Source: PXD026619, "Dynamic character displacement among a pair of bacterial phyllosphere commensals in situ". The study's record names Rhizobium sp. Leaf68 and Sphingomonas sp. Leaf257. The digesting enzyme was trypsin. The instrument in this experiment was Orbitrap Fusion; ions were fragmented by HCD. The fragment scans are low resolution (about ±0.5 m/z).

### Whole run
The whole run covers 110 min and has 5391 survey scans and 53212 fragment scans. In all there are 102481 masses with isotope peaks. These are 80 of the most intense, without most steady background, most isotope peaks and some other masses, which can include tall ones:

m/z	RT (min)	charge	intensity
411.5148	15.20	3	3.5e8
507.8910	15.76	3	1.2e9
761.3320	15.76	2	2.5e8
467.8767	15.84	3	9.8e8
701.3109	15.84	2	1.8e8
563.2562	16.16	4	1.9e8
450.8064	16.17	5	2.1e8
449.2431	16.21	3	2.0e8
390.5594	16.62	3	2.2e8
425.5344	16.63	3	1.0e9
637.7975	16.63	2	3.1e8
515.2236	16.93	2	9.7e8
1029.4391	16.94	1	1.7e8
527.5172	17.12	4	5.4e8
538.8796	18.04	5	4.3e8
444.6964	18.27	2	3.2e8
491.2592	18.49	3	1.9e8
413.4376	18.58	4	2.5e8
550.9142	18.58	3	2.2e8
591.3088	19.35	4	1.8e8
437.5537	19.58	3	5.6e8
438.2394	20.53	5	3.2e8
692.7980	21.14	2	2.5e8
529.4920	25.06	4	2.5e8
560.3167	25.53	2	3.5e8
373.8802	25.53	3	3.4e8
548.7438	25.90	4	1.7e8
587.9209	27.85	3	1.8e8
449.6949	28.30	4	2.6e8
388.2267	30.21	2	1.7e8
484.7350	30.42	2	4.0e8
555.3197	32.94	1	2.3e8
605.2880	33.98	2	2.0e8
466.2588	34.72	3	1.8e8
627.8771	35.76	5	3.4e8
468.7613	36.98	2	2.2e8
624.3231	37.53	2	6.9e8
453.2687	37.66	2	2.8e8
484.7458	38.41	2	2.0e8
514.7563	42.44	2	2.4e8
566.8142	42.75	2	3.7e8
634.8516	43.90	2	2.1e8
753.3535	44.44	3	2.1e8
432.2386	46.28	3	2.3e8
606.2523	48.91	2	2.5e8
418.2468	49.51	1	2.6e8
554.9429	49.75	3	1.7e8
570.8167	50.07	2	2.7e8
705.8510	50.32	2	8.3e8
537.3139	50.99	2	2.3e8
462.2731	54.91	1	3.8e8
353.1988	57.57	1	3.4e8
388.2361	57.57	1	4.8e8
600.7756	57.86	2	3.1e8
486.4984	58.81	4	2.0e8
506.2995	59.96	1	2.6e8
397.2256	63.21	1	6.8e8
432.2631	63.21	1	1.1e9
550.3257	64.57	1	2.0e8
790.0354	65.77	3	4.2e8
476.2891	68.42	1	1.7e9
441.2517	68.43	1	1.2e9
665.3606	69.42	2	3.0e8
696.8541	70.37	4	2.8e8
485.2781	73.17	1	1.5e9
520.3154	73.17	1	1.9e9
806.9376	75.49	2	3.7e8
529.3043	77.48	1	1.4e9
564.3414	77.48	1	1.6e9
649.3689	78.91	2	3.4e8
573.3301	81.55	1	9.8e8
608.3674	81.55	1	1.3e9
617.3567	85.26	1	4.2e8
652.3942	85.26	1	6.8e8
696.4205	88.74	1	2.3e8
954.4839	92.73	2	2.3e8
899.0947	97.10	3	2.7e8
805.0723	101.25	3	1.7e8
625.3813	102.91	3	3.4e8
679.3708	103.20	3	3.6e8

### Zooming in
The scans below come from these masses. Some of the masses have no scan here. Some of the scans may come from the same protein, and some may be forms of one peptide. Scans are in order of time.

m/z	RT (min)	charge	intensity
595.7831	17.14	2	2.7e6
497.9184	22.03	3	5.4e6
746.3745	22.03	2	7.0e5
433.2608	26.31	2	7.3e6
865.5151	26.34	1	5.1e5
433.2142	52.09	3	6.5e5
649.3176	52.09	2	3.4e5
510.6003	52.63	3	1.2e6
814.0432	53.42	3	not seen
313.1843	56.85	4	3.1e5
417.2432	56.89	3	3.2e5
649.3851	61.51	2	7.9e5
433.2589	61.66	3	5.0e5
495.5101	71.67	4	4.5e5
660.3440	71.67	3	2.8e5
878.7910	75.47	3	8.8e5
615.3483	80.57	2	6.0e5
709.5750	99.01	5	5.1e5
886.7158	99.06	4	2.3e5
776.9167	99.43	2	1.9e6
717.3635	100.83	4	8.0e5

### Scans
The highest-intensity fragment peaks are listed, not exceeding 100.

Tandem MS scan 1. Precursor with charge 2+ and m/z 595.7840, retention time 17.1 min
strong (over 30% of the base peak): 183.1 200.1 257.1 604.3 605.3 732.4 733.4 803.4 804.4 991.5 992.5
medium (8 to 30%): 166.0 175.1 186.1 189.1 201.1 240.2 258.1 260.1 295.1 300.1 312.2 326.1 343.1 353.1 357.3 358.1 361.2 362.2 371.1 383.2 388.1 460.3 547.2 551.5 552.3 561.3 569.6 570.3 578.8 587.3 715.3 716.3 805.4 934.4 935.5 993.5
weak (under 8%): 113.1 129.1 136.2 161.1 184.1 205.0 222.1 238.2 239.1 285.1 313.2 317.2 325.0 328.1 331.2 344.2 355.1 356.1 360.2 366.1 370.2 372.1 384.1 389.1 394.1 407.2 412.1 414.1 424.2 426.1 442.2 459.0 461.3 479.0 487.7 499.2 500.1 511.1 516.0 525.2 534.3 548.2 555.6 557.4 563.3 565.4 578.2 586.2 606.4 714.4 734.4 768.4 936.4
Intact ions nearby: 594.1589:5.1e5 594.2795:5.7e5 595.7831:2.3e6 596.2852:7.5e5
Top hit: AQGMAQGSVGER, very strong, 99%
Interpreted peaks: 175.1 [y1], 183.1 [b2-17], 200.1 [b2], 240.2 [b3-17], 257.1 [b3], 360.2 [a4], 361.2 [y3], 370.2 [b4-18], 371.1 [b4-17], 372.1 [b4-17 isotope], 388.1 [b4], 389.1 [b4 isotope], 460.3 [y4], 461.3 [y4 isotope], 547.2 [y5], 548.2 [y5 isotope], 570.3 [b6-17], 604.3 [y6], 605.3 [y6 isotope], 715.3 [y7-17], 716.3 [y7-17 isotope], 732.4 [y7], 803.4 [y8], 804.4 [y8 isotope], 934.4 [y9], 935.5 [y9 isotope], 991.5 [y10]

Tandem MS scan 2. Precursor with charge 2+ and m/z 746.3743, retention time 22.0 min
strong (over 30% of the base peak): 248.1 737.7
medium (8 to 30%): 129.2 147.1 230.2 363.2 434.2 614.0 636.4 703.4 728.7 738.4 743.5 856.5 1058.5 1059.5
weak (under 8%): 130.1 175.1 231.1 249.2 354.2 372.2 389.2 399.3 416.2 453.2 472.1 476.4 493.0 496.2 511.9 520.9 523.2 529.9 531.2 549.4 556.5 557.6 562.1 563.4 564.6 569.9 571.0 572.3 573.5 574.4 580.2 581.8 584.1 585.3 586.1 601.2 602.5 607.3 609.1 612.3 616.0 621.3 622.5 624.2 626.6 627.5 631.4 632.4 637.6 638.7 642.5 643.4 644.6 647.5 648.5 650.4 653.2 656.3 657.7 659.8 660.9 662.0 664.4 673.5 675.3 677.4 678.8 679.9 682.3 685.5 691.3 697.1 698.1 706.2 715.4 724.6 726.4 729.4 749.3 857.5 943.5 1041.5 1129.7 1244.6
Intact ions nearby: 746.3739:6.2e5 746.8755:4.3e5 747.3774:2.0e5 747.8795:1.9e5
Top hit: QNRGTSVLSDADTK, very strong, 99%
Interpreted peaks: 129.2 [y1-18], 147.1 [y1], 230.2 [y2-18], 248.1 [y2], 363.2 [y3], 399.3 [b3], 434.2 [y4], 549.4 [y5], 614.0 [b12-18(2+)], 636.4 [y6], 715.4 [a7], 726.4 [b7-17], 737.7 [precursor-18(2+)], 738.4 [precursor-17(2+)], 743.5 [b7], 749.3 [y7], 856.5 [b8], 857.5 [b8 isotope], 943.5 [b9], 1041.5 [b10-17], 1058.5 [b10], 1059.5 [b10 isotope], 1129.7 [b11], 1244.6 [b12]

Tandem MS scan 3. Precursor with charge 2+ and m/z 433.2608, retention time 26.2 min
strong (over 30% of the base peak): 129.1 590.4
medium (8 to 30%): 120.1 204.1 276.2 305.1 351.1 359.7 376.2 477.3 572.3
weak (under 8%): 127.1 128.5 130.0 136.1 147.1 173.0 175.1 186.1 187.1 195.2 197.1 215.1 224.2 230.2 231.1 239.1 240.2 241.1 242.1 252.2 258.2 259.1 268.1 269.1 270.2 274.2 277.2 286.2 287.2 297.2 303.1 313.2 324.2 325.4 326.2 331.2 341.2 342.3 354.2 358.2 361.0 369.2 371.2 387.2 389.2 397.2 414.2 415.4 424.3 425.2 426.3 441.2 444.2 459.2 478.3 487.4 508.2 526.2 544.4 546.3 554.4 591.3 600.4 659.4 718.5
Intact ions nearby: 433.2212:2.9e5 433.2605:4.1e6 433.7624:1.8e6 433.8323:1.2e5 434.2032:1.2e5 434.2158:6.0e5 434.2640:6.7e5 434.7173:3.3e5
Top hit: FKLTATGK, strong, 95%
Interpreted peaks: 129.1 [y1-18], 147.1 [y1], 186.1 [y2-18], 187.1 [y2-17], 204.1 [y2], 239.1 [y5(2+)], 259.1 [b2-17], 276.2 [b2], 305.1 [y3], 358.2 [y4-18], 359.7 [y7(2+)], 371.2 [b3-18], 376.2 [y4], 389.2 [b3], 459.2 [y5-18], 477.3 [y5], 478.3 [y5 isotope], 572.3 [y6-18], 590.4 [y6], 591.3 [y6 isotope], 718.5 [y7]

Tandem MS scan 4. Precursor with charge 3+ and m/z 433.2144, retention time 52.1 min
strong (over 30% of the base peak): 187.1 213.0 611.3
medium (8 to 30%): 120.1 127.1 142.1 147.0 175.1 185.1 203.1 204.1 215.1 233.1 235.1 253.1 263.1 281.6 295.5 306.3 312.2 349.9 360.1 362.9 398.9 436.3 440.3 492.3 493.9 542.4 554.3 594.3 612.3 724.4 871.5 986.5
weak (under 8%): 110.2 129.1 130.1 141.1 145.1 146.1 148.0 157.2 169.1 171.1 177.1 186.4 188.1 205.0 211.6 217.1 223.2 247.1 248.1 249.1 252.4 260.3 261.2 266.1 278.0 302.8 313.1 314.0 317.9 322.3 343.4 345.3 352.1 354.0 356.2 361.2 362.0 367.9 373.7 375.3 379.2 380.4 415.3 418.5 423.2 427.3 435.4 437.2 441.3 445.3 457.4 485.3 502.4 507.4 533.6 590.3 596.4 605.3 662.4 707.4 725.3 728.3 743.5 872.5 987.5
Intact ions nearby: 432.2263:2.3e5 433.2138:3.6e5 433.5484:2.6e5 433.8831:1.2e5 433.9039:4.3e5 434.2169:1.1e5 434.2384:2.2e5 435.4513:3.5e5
Top hit: DVPDFLNGQHR, very strong, 99%
Interpreted peaks: 120.1 [Imm-F], 175.1 [y1], 187.1 [a2], 215.1 [b2], 306.3 [y5(2+)], 312.2 [y2 or b3], 362.9 [y6(2+)], 423.2 [y3-17], 436.3 [y7(2+)], 440.3 [y3], 493.9 [y8(2+) or b9(2+)], 542.4 [y9(2+)], 611.3 [y5], 612.3 [y5 isotope], 724.4 [y6], 725.3 [y6 isotope], 871.5 [y7], 872.5 [y7 isotope], 986.5 [y8 or b9]

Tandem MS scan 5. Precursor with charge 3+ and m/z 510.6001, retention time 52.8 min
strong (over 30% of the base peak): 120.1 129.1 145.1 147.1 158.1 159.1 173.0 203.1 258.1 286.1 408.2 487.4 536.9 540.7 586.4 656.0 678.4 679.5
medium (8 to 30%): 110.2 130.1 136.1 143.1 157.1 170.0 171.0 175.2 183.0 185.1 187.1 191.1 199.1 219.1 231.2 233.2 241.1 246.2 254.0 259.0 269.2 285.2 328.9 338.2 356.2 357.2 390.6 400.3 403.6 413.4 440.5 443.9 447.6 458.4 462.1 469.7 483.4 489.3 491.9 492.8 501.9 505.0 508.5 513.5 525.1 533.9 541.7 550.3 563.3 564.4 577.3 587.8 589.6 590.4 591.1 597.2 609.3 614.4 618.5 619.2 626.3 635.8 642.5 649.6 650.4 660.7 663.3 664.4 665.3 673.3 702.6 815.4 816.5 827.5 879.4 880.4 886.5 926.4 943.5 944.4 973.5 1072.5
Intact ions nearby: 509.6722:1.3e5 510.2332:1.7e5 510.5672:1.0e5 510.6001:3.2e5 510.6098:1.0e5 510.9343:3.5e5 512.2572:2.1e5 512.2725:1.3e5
Top hit: TAWVVSAHGNNFVK, very strong, 98%
Interpreted peaks: 110.2 [Imm-H], 120.1 [Imm-F], 129.1 [y1-18], 145.1 [a2], 147.1 [y1], 159.1 [Imm-W], 173.0 [b2], 246.2 [y2], 408.2 [y7(2+)], 443.9 [y8(2+)], 487.4 [y9(2+)], 536.9 [y10(2+)], 586.4 [y11(2+)], 626.3 [b6-18], 678.4 [y6], 679.5 [y12(2+)], 815.4 [y7], 886.5 [y8], 973.5 [y9], 1072.5 [y10]

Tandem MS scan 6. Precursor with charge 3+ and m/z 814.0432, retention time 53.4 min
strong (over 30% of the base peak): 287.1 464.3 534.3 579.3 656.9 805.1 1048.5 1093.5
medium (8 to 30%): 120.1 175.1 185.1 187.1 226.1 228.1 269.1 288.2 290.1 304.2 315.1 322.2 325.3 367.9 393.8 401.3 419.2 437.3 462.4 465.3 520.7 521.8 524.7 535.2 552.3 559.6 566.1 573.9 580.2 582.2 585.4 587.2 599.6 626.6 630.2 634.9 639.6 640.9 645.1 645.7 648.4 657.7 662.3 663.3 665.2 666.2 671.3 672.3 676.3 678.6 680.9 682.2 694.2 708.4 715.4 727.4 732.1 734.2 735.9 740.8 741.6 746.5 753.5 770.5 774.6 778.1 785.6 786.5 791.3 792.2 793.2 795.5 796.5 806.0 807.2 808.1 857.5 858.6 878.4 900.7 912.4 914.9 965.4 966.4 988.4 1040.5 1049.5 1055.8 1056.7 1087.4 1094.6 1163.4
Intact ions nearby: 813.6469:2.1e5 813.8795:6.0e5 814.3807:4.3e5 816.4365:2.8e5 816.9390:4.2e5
Top hit: unidentified

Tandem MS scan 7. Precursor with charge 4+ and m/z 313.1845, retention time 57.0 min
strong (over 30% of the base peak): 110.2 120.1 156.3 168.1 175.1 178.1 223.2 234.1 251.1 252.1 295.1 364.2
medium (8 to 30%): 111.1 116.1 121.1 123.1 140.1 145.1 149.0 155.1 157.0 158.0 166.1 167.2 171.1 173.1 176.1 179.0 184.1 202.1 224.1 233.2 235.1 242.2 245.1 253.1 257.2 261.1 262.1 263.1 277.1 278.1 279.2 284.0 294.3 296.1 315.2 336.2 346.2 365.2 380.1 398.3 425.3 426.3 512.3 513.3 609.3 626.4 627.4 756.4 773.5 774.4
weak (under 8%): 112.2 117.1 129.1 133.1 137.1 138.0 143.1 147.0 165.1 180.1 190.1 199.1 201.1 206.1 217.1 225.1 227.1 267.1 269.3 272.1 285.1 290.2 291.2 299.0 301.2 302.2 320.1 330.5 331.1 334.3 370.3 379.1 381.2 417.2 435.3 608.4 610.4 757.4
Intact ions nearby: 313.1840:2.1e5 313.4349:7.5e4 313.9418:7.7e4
Top hit: LLHLFNSLHR, very strong, 98%
Interpreted peaks: 110.2 [Imm-H], 120.1 [Imm-F], 175.1 [y1], 295.1 [y2-17], 364.2 [b3], 425.3 [y3], 512.3 [y4], 608.4 [y5-18], 626.4 [y5], 773.5 [y6]

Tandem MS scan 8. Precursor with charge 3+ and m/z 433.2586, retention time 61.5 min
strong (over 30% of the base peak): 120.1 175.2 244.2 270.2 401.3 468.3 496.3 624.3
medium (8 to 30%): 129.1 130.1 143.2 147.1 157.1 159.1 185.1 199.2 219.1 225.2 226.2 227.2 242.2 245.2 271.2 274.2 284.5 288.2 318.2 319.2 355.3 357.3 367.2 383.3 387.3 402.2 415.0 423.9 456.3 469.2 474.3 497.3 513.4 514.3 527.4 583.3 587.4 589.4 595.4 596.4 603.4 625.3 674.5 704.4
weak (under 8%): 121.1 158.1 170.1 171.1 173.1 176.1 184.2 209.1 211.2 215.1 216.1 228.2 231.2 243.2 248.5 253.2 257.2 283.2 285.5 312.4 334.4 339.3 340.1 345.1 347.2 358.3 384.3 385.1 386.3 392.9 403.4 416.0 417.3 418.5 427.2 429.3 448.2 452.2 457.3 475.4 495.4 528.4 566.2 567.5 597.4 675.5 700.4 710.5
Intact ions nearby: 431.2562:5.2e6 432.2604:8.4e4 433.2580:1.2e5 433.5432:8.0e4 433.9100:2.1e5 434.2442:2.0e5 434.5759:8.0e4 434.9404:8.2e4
Top hit: RLPEQFAVLPK, very strong, 99%
Interpreted peaks: 120.1 [Imm-F], 129.1 [a1 or y1-18], 147.1 [y1], 226.2 [y2-18], 242.2 [a2], 244.2 [y2], 253.2 [b2-17], 270.2 [b2], 357.3 [y3], 358.3 [y3 isotope], 367.2 [b3], 456.3 [y4], 468.3 [a4], 496.3 [b4], 497.3 [b4 isotope], 527.4 [y5], 624.3 [b5], 674.5 [y6]

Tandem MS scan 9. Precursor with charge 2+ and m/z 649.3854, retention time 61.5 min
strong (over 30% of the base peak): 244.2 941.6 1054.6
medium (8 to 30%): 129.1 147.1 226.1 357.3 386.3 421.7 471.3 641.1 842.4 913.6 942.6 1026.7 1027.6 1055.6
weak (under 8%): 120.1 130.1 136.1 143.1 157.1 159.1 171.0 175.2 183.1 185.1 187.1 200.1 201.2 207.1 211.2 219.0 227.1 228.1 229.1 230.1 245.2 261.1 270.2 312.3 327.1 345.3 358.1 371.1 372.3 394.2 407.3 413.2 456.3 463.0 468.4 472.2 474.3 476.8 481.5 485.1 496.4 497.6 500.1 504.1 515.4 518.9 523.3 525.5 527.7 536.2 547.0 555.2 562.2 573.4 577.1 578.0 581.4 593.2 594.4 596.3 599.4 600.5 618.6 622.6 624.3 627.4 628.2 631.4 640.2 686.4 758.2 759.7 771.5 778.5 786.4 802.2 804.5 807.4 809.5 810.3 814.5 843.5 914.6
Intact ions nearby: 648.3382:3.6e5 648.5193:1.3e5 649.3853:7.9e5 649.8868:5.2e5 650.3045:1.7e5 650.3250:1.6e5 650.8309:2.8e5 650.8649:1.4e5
Same neutral mass as scan 8, in a different charge state and at about the same time. Recurring here: scan 8's b2, b4, b5, y1, y2, y3 and y4.
Top hit: RLPEQFAVLPK, very strong, 99%
Interpreted peaks: 120.1 [Imm-F], 129.1 [a1 or y1-18], 147.1 [y1], 226.1 [y2-18], 244.2 [y2], 270.2 [b2], 357.3 [y3], 358.1 [y3 isotope], 386.3 [b6(2+)], 421.7 [b7(2+)], 456.3 [y4], 468.4 [a4], 471.3 [b8(2+)], 496.4 [b4], 624.3 [b5], 771.5 [b6], 842.4 [b7], 843.5 [b7 isotope], 913.6 [a8 or y8-18], 941.6 [b8], 942.6 [b8 isotope], 1026.7 [a9], 1054.6 [b9], 1055.6 [b9 isotope]

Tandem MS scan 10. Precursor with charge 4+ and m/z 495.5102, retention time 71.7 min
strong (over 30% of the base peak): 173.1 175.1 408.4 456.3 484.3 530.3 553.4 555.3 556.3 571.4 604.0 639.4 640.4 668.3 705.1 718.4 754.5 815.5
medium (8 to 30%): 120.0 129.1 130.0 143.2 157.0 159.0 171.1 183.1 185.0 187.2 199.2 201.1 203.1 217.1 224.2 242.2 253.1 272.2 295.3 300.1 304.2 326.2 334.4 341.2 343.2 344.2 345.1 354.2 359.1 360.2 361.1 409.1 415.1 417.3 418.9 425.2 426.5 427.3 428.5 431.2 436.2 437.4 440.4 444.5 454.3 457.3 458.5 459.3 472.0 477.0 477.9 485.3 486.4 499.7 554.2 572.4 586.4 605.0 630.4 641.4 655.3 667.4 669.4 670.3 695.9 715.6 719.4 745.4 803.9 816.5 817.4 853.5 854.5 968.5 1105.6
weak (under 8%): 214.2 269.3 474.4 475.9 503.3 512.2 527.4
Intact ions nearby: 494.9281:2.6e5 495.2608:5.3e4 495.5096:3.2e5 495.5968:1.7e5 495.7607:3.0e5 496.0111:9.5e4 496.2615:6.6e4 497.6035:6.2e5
Top hit: LGTTVVMATHDWHLIER, very strong, 99%
Interpreted peaks: 159.0 [Imm-W], 171.1 [b2], 175.1 [y1], 272.2 [b3], 304.2 [y2], 334.4 [y5(2+)], 417.3 [y3], 454.3 [b5-18], 475.9 [y7-18(2+)], 484.3 [b13(3+)], 503.3 [y12(3+)], 512.2 [y4-18], 530.3 [y4], 553.4 [y8(2+) or b6-18], 571.4 [b6], 572.4 [b6 isotope], 604.0 [y9(2+)], 639.4 [y10(2+)], 667.4 [y5], 705.1 [y11(2+)], 754.5 [y12(2+)], 803.9 [y13(2+)], 853.5 [y6], 968.5 [y7], 1105.6 [y8]

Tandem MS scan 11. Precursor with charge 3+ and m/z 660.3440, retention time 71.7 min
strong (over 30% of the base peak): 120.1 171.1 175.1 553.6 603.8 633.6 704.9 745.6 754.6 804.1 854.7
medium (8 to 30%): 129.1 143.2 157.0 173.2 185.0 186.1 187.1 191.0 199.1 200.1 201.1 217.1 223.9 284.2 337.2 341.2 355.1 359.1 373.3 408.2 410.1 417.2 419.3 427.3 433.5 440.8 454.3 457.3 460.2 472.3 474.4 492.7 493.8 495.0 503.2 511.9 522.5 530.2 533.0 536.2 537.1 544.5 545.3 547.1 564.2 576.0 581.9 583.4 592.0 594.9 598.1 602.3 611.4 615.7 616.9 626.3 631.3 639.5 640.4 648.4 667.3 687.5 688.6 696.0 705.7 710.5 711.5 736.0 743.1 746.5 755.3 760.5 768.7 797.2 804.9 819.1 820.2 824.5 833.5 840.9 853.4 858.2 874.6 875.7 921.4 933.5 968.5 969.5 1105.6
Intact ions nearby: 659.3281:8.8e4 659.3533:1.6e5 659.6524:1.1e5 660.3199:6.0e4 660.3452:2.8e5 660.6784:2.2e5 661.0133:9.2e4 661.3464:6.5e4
The same neutral mass as scan 10, at another charge and at about the same time. Shared peaks include that scan's y5, y6, y7, y8, y10(2+), y11(2+), y12(2+) and y13(2+).
Top hit: LGTTVVMATHDWHLIER, very strong, 99%
Interpreted peaks: 143.2 [a2], 171.1 [b2], 175.1 [y1], 417.2 [y3], 454.3 [b5-18], 472.3 [b5], 530.2 [y4], 553.6 [y8(2+)], 603.8 [y9(2+) or y15(3+)], 639.5 [y10(2+)], 667.3 [y5], 704.9 [y11(2+)], 754.6 [y12(2+)], 804.1 [y13(2+)], 853.4 [y6], 854.7 [y14(2+)], 933.5 [y16(2+)], 968.5 [y7], 969.5 [y7 isotope], 1105.6 [y8]

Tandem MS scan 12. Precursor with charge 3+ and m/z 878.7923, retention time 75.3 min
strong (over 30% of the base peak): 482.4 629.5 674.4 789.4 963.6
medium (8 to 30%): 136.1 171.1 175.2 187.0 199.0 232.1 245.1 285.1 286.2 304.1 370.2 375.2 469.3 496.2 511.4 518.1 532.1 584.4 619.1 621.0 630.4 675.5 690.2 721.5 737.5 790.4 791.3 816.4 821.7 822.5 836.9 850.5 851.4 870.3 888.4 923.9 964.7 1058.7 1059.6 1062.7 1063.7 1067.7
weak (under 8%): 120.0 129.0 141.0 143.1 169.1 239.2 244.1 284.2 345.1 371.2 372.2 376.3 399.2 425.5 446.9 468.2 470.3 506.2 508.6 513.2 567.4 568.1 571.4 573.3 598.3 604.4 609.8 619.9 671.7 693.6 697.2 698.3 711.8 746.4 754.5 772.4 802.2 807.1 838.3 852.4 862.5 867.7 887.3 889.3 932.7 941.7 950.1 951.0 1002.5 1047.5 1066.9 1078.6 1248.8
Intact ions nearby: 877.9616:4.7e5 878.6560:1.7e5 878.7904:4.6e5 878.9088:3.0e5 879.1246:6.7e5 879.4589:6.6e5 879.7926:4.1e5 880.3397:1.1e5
Top hit: AVIARPELLVADEPTGNVDPAMAER, very strong, 99%
Interpreted peaks: 171.1 [b2], 175.2 [y1], 284.2 [b3], 304.1 [y2], 375.2 [y3], 482.4 [b9(2+)], 506.2 [y4], 511.4 [b5], 532.1 [b10(2+)], 567.4 [b11(2+)], 629.5 [y12(2+)], 674.4 [y6], 675.5 [y6 isotope], 737.5 [b7], 789.4 [y7], 790.4 [y7 isotope], 822.5 [y23(3+) or a8], 836.9 [y16(2+)], 850.5 [b8], 851.4 [b8 isotope], 888.4 [y8], 889.3 [y8 isotope], 923.9 [b18(2+)], 963.6 [b9], 964.7 [b9 isotope], 1002.5 [y9], 1059.6 [y10], 1062.7 [b10 or y20(2+)], 1248.8 [b12]

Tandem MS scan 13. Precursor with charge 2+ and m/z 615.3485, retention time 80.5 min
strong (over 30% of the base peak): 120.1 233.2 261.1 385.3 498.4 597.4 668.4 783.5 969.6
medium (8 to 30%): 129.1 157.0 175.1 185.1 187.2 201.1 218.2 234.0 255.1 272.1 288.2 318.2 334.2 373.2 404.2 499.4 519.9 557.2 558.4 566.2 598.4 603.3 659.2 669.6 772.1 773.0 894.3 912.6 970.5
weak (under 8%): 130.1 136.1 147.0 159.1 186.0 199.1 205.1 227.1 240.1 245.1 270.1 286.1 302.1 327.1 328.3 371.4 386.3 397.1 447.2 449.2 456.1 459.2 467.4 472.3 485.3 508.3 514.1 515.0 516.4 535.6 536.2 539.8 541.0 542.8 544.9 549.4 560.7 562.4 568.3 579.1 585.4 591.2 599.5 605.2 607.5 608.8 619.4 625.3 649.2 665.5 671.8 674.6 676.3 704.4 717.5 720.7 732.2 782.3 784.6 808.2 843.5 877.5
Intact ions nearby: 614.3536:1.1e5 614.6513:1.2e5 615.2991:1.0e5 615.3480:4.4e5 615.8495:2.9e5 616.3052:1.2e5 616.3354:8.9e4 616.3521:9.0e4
Top hit: LFGEDAVILPR, very strong, 99%
Interpreted peaks: 120.1 [Imm-F], 157.0 [y1-18], 175.1 [y1], 233.2 [a2], 255.1 [y2-17], 261.1 [b2], 272.1 [y2], 318.2 [b3], 385.3 [y3], 386.3 [y3 isotope], 447.2 [b4], 498.4 [y4], 499.4 [y4 isotope], 562.4 [b5], 597.4 [y5], 598.4 [y5 isotope], 668.4 [y6], 669.6 [y6 isotope], 783.5 [y7], 784.6 [y7 isotope], 912.6 [y8], 969.6 [y9], 970.5 [y9 isotope]

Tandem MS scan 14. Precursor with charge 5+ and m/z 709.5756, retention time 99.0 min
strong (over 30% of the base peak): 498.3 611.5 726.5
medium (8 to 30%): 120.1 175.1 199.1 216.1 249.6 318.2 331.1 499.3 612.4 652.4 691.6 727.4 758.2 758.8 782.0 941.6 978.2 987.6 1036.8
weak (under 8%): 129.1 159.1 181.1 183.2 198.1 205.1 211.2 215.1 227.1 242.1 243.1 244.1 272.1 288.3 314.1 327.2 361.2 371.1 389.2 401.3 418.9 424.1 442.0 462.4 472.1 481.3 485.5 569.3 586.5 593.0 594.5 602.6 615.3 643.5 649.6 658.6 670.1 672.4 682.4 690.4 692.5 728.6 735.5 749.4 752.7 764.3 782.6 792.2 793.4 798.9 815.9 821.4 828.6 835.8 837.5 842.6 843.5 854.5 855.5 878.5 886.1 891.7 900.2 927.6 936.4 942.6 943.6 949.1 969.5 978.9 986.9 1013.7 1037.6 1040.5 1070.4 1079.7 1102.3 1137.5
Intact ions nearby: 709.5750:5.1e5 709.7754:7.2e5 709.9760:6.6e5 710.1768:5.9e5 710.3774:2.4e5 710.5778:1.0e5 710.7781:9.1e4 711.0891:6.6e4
Top hit: FGLATLTYHEAVPGHHLQVMSALESQDIPLIR, very strong, 99%
Interpreted peaks: 120.1 [Imm-F], 175.1 [y1], 205.1 [b2], 249.6 [y4(2+)], 288.3 [y2], 318.2 [b3], 389.2 [b4], 401.3 [y3], 481.3 [y4-17], 498.3 [y4], 499.3 [y4 isotope], 611.5 [y5], 612.4 [y5 isotope], 652.4 [b12(2+)], 691.6 [b19(3+)], 726.5 [y6], 727.4 [y6 isotope], 837.5 [y7-17], 854.5 [y7], 855.5 [y7 isotope], 941.6 [y8], 942.6 [y8 isotope], 978.2 [b18-18(2+)], 1036.8 [b19(2+)]

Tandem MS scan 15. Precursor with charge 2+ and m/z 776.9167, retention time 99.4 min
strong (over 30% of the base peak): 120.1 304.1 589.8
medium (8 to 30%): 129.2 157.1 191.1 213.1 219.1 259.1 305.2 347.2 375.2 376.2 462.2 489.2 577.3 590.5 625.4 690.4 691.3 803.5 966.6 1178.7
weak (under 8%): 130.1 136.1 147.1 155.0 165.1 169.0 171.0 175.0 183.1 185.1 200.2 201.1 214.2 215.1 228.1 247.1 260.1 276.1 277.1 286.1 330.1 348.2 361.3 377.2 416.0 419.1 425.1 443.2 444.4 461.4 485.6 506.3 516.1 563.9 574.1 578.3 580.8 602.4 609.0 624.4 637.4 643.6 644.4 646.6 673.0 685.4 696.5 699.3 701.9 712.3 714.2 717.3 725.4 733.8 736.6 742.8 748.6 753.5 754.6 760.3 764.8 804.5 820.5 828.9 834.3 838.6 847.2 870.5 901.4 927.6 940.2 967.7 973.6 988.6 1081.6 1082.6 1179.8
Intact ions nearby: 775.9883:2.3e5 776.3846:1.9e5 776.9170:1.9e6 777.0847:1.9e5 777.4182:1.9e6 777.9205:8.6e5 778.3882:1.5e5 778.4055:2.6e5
Top hit: GVFAPDYILDTTLK, very strong, 99%
Interpreted peaks: 120.1 [Imm-F], 129.2 [a2 or y1-18], 136.1 [Imm-Y], 147.1 [y1], 157.1 [b2], 276.1 [a3], 286.1 [b3-18], 304.1 [b3], 347.2 [a4], 361.3 [y3], 375.2 [b4], 462.2 [y4], 577.3 [y5], 578.3 [y5 isotope], 589.8 [y10(2+)], 625.4 [y11(2+)], 690.4 [y6], 691.3 [y6 isotope], 803.5 [y7], 804.5 [y7 isotope], 966.6 [y8], 967.7 [y8 isotope], 1081.6 [y9], 1082.6 [y9 isotope], 1178.7 [y10], 1179.8 [y10 isotope]

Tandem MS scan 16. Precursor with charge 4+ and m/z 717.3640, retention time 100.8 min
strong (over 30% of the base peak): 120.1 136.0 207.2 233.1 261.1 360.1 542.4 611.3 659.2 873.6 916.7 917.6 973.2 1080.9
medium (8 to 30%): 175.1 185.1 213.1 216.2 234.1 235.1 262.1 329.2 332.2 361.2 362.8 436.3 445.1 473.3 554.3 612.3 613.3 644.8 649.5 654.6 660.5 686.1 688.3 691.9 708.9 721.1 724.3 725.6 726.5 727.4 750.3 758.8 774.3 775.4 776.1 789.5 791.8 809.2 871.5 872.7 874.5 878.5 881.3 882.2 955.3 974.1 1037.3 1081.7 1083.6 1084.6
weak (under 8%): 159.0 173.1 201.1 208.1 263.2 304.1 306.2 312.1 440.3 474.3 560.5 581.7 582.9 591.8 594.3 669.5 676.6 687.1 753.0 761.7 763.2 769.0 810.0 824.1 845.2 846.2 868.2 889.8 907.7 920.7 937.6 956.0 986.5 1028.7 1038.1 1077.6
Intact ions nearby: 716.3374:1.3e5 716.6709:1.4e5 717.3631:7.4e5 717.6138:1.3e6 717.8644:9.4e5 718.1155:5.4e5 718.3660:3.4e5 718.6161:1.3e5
Relative to scan 4, the neutral mass is about 1568.81 Da heavier. Recurring here: that scan's y3, y5, y5(2+), y6, y6(2+), y7, y7(2+) and y9(2+).
Top hit: YAPYVLSQLSGAYRDVPDFLNGQHR, very strong, 99%
Interpreted peaks: 120.1 [Imm-F], 136.0 [Imm-Y], 175.1 [y1], 207.2 [a2], 235.1 [b2], 304.1 [a3], 306.2 [y5(2+)], 312.1 [y2], 332.2 [b3], 362.8 [y6(2+)], 436.3 [y7(2+)], 440.3 [y3], 542.4 [y9(2+)], 591.8 [y10(2+)], 611.3 [y5], 612.3 [y5 isotope], 691.9 [y18(3+)], 724.3 [y6], 809.2 [y13(2+)], 871.5 [y7], 916.7 [y16(2+)], 973.2 [y17(2+)], 986.5 [y8], 1037.3 [y18(2+)], 1080.9 [y19(2+)], 1083.6 [y9], 1084.6 [y9 isotope]

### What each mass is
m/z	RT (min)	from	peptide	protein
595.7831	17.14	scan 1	AQGMAQGSVGER	DUF885 family protein (A0ABU5LVG9)
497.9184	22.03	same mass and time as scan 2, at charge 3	QNRGTSVLSDADTK	rpmI
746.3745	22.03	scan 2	QNRGTSVLSDADTK	rpmI
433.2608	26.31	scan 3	FKLTATGK	rpmI
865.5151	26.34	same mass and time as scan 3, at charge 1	FKLTATGK	rpmI
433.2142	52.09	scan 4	DVPDFLNGQHR	DUF885 family protein (A0ABU5LVG9)
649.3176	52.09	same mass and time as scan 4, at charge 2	DVPDFLNGQHR	DUF885 family protein (A0ABU5LVG9)
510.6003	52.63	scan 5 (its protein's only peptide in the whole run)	TAWVVSAHGNNFVK	rfbD (rests on one peptide)
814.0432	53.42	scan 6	not assigned	-
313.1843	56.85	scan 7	LLHLFNSLHR	ftsE
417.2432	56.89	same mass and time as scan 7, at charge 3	LLHLFNSLHR	ftsE
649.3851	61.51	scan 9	RLPEQFAVLPK	DUF885 family protein (A0ABU5LVG9)
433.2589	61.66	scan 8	RLPEQFAVLPK	DUF885 family protein (A0ABU5LVG9)
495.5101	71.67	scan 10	LGTTVVMATHDWHLIER	ftsE
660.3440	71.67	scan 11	LGTTVVMATHDWHLIER	ftsE
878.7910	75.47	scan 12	AVIARPELLVADEPTGNVDPAMAER	ftsE
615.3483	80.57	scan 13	LFGEDAVILPR	ftsE
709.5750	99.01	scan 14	FGLATLTYHEAVPGHHLQVMSALESQDIPLIR	DUF885 family protein (A0ABU5LVG9)
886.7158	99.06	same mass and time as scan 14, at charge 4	FGLATLTYHEAVPGHHLQVMSALESQDIPLIR	DUF885 family protein (A0ABU5LVG9)
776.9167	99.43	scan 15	GVFAPDYILDTTLK	DUF885 family protein (A0ABU5LVG9)
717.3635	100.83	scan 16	YAPYVLSQLSGAYRDVPDFLNGQHR	DUF885 family protein (A0ABU5LVG9)

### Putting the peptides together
- Scans 1, 4, 8, 9, 14, 15 and 16: 6 peptides of DUF885 family protein (N4G62_18025, A0ABU5LVG9, Sphingomonas sanguinis). These scans cover residues 135-159, 194-207, 323-334, 370-380 and 427-458 of its 603 residues.
- Scans 2 and 3: 2 peptides of 50S ribosomal protein L35 (rpmI, A0ABU5LR17, Sphingomonas sanguinis). These scans cover residues 14-21 and 43-56 of its 67 residues.
- Scans 7, 10, 11, 12 and 13: 4 peptides of Cell division ATP-binding protein FtsE (ftsE, A0A147JBD8, Sphingomonas sanguinis). These scans cover residues 64-74 and 154-205 of its 245 residues.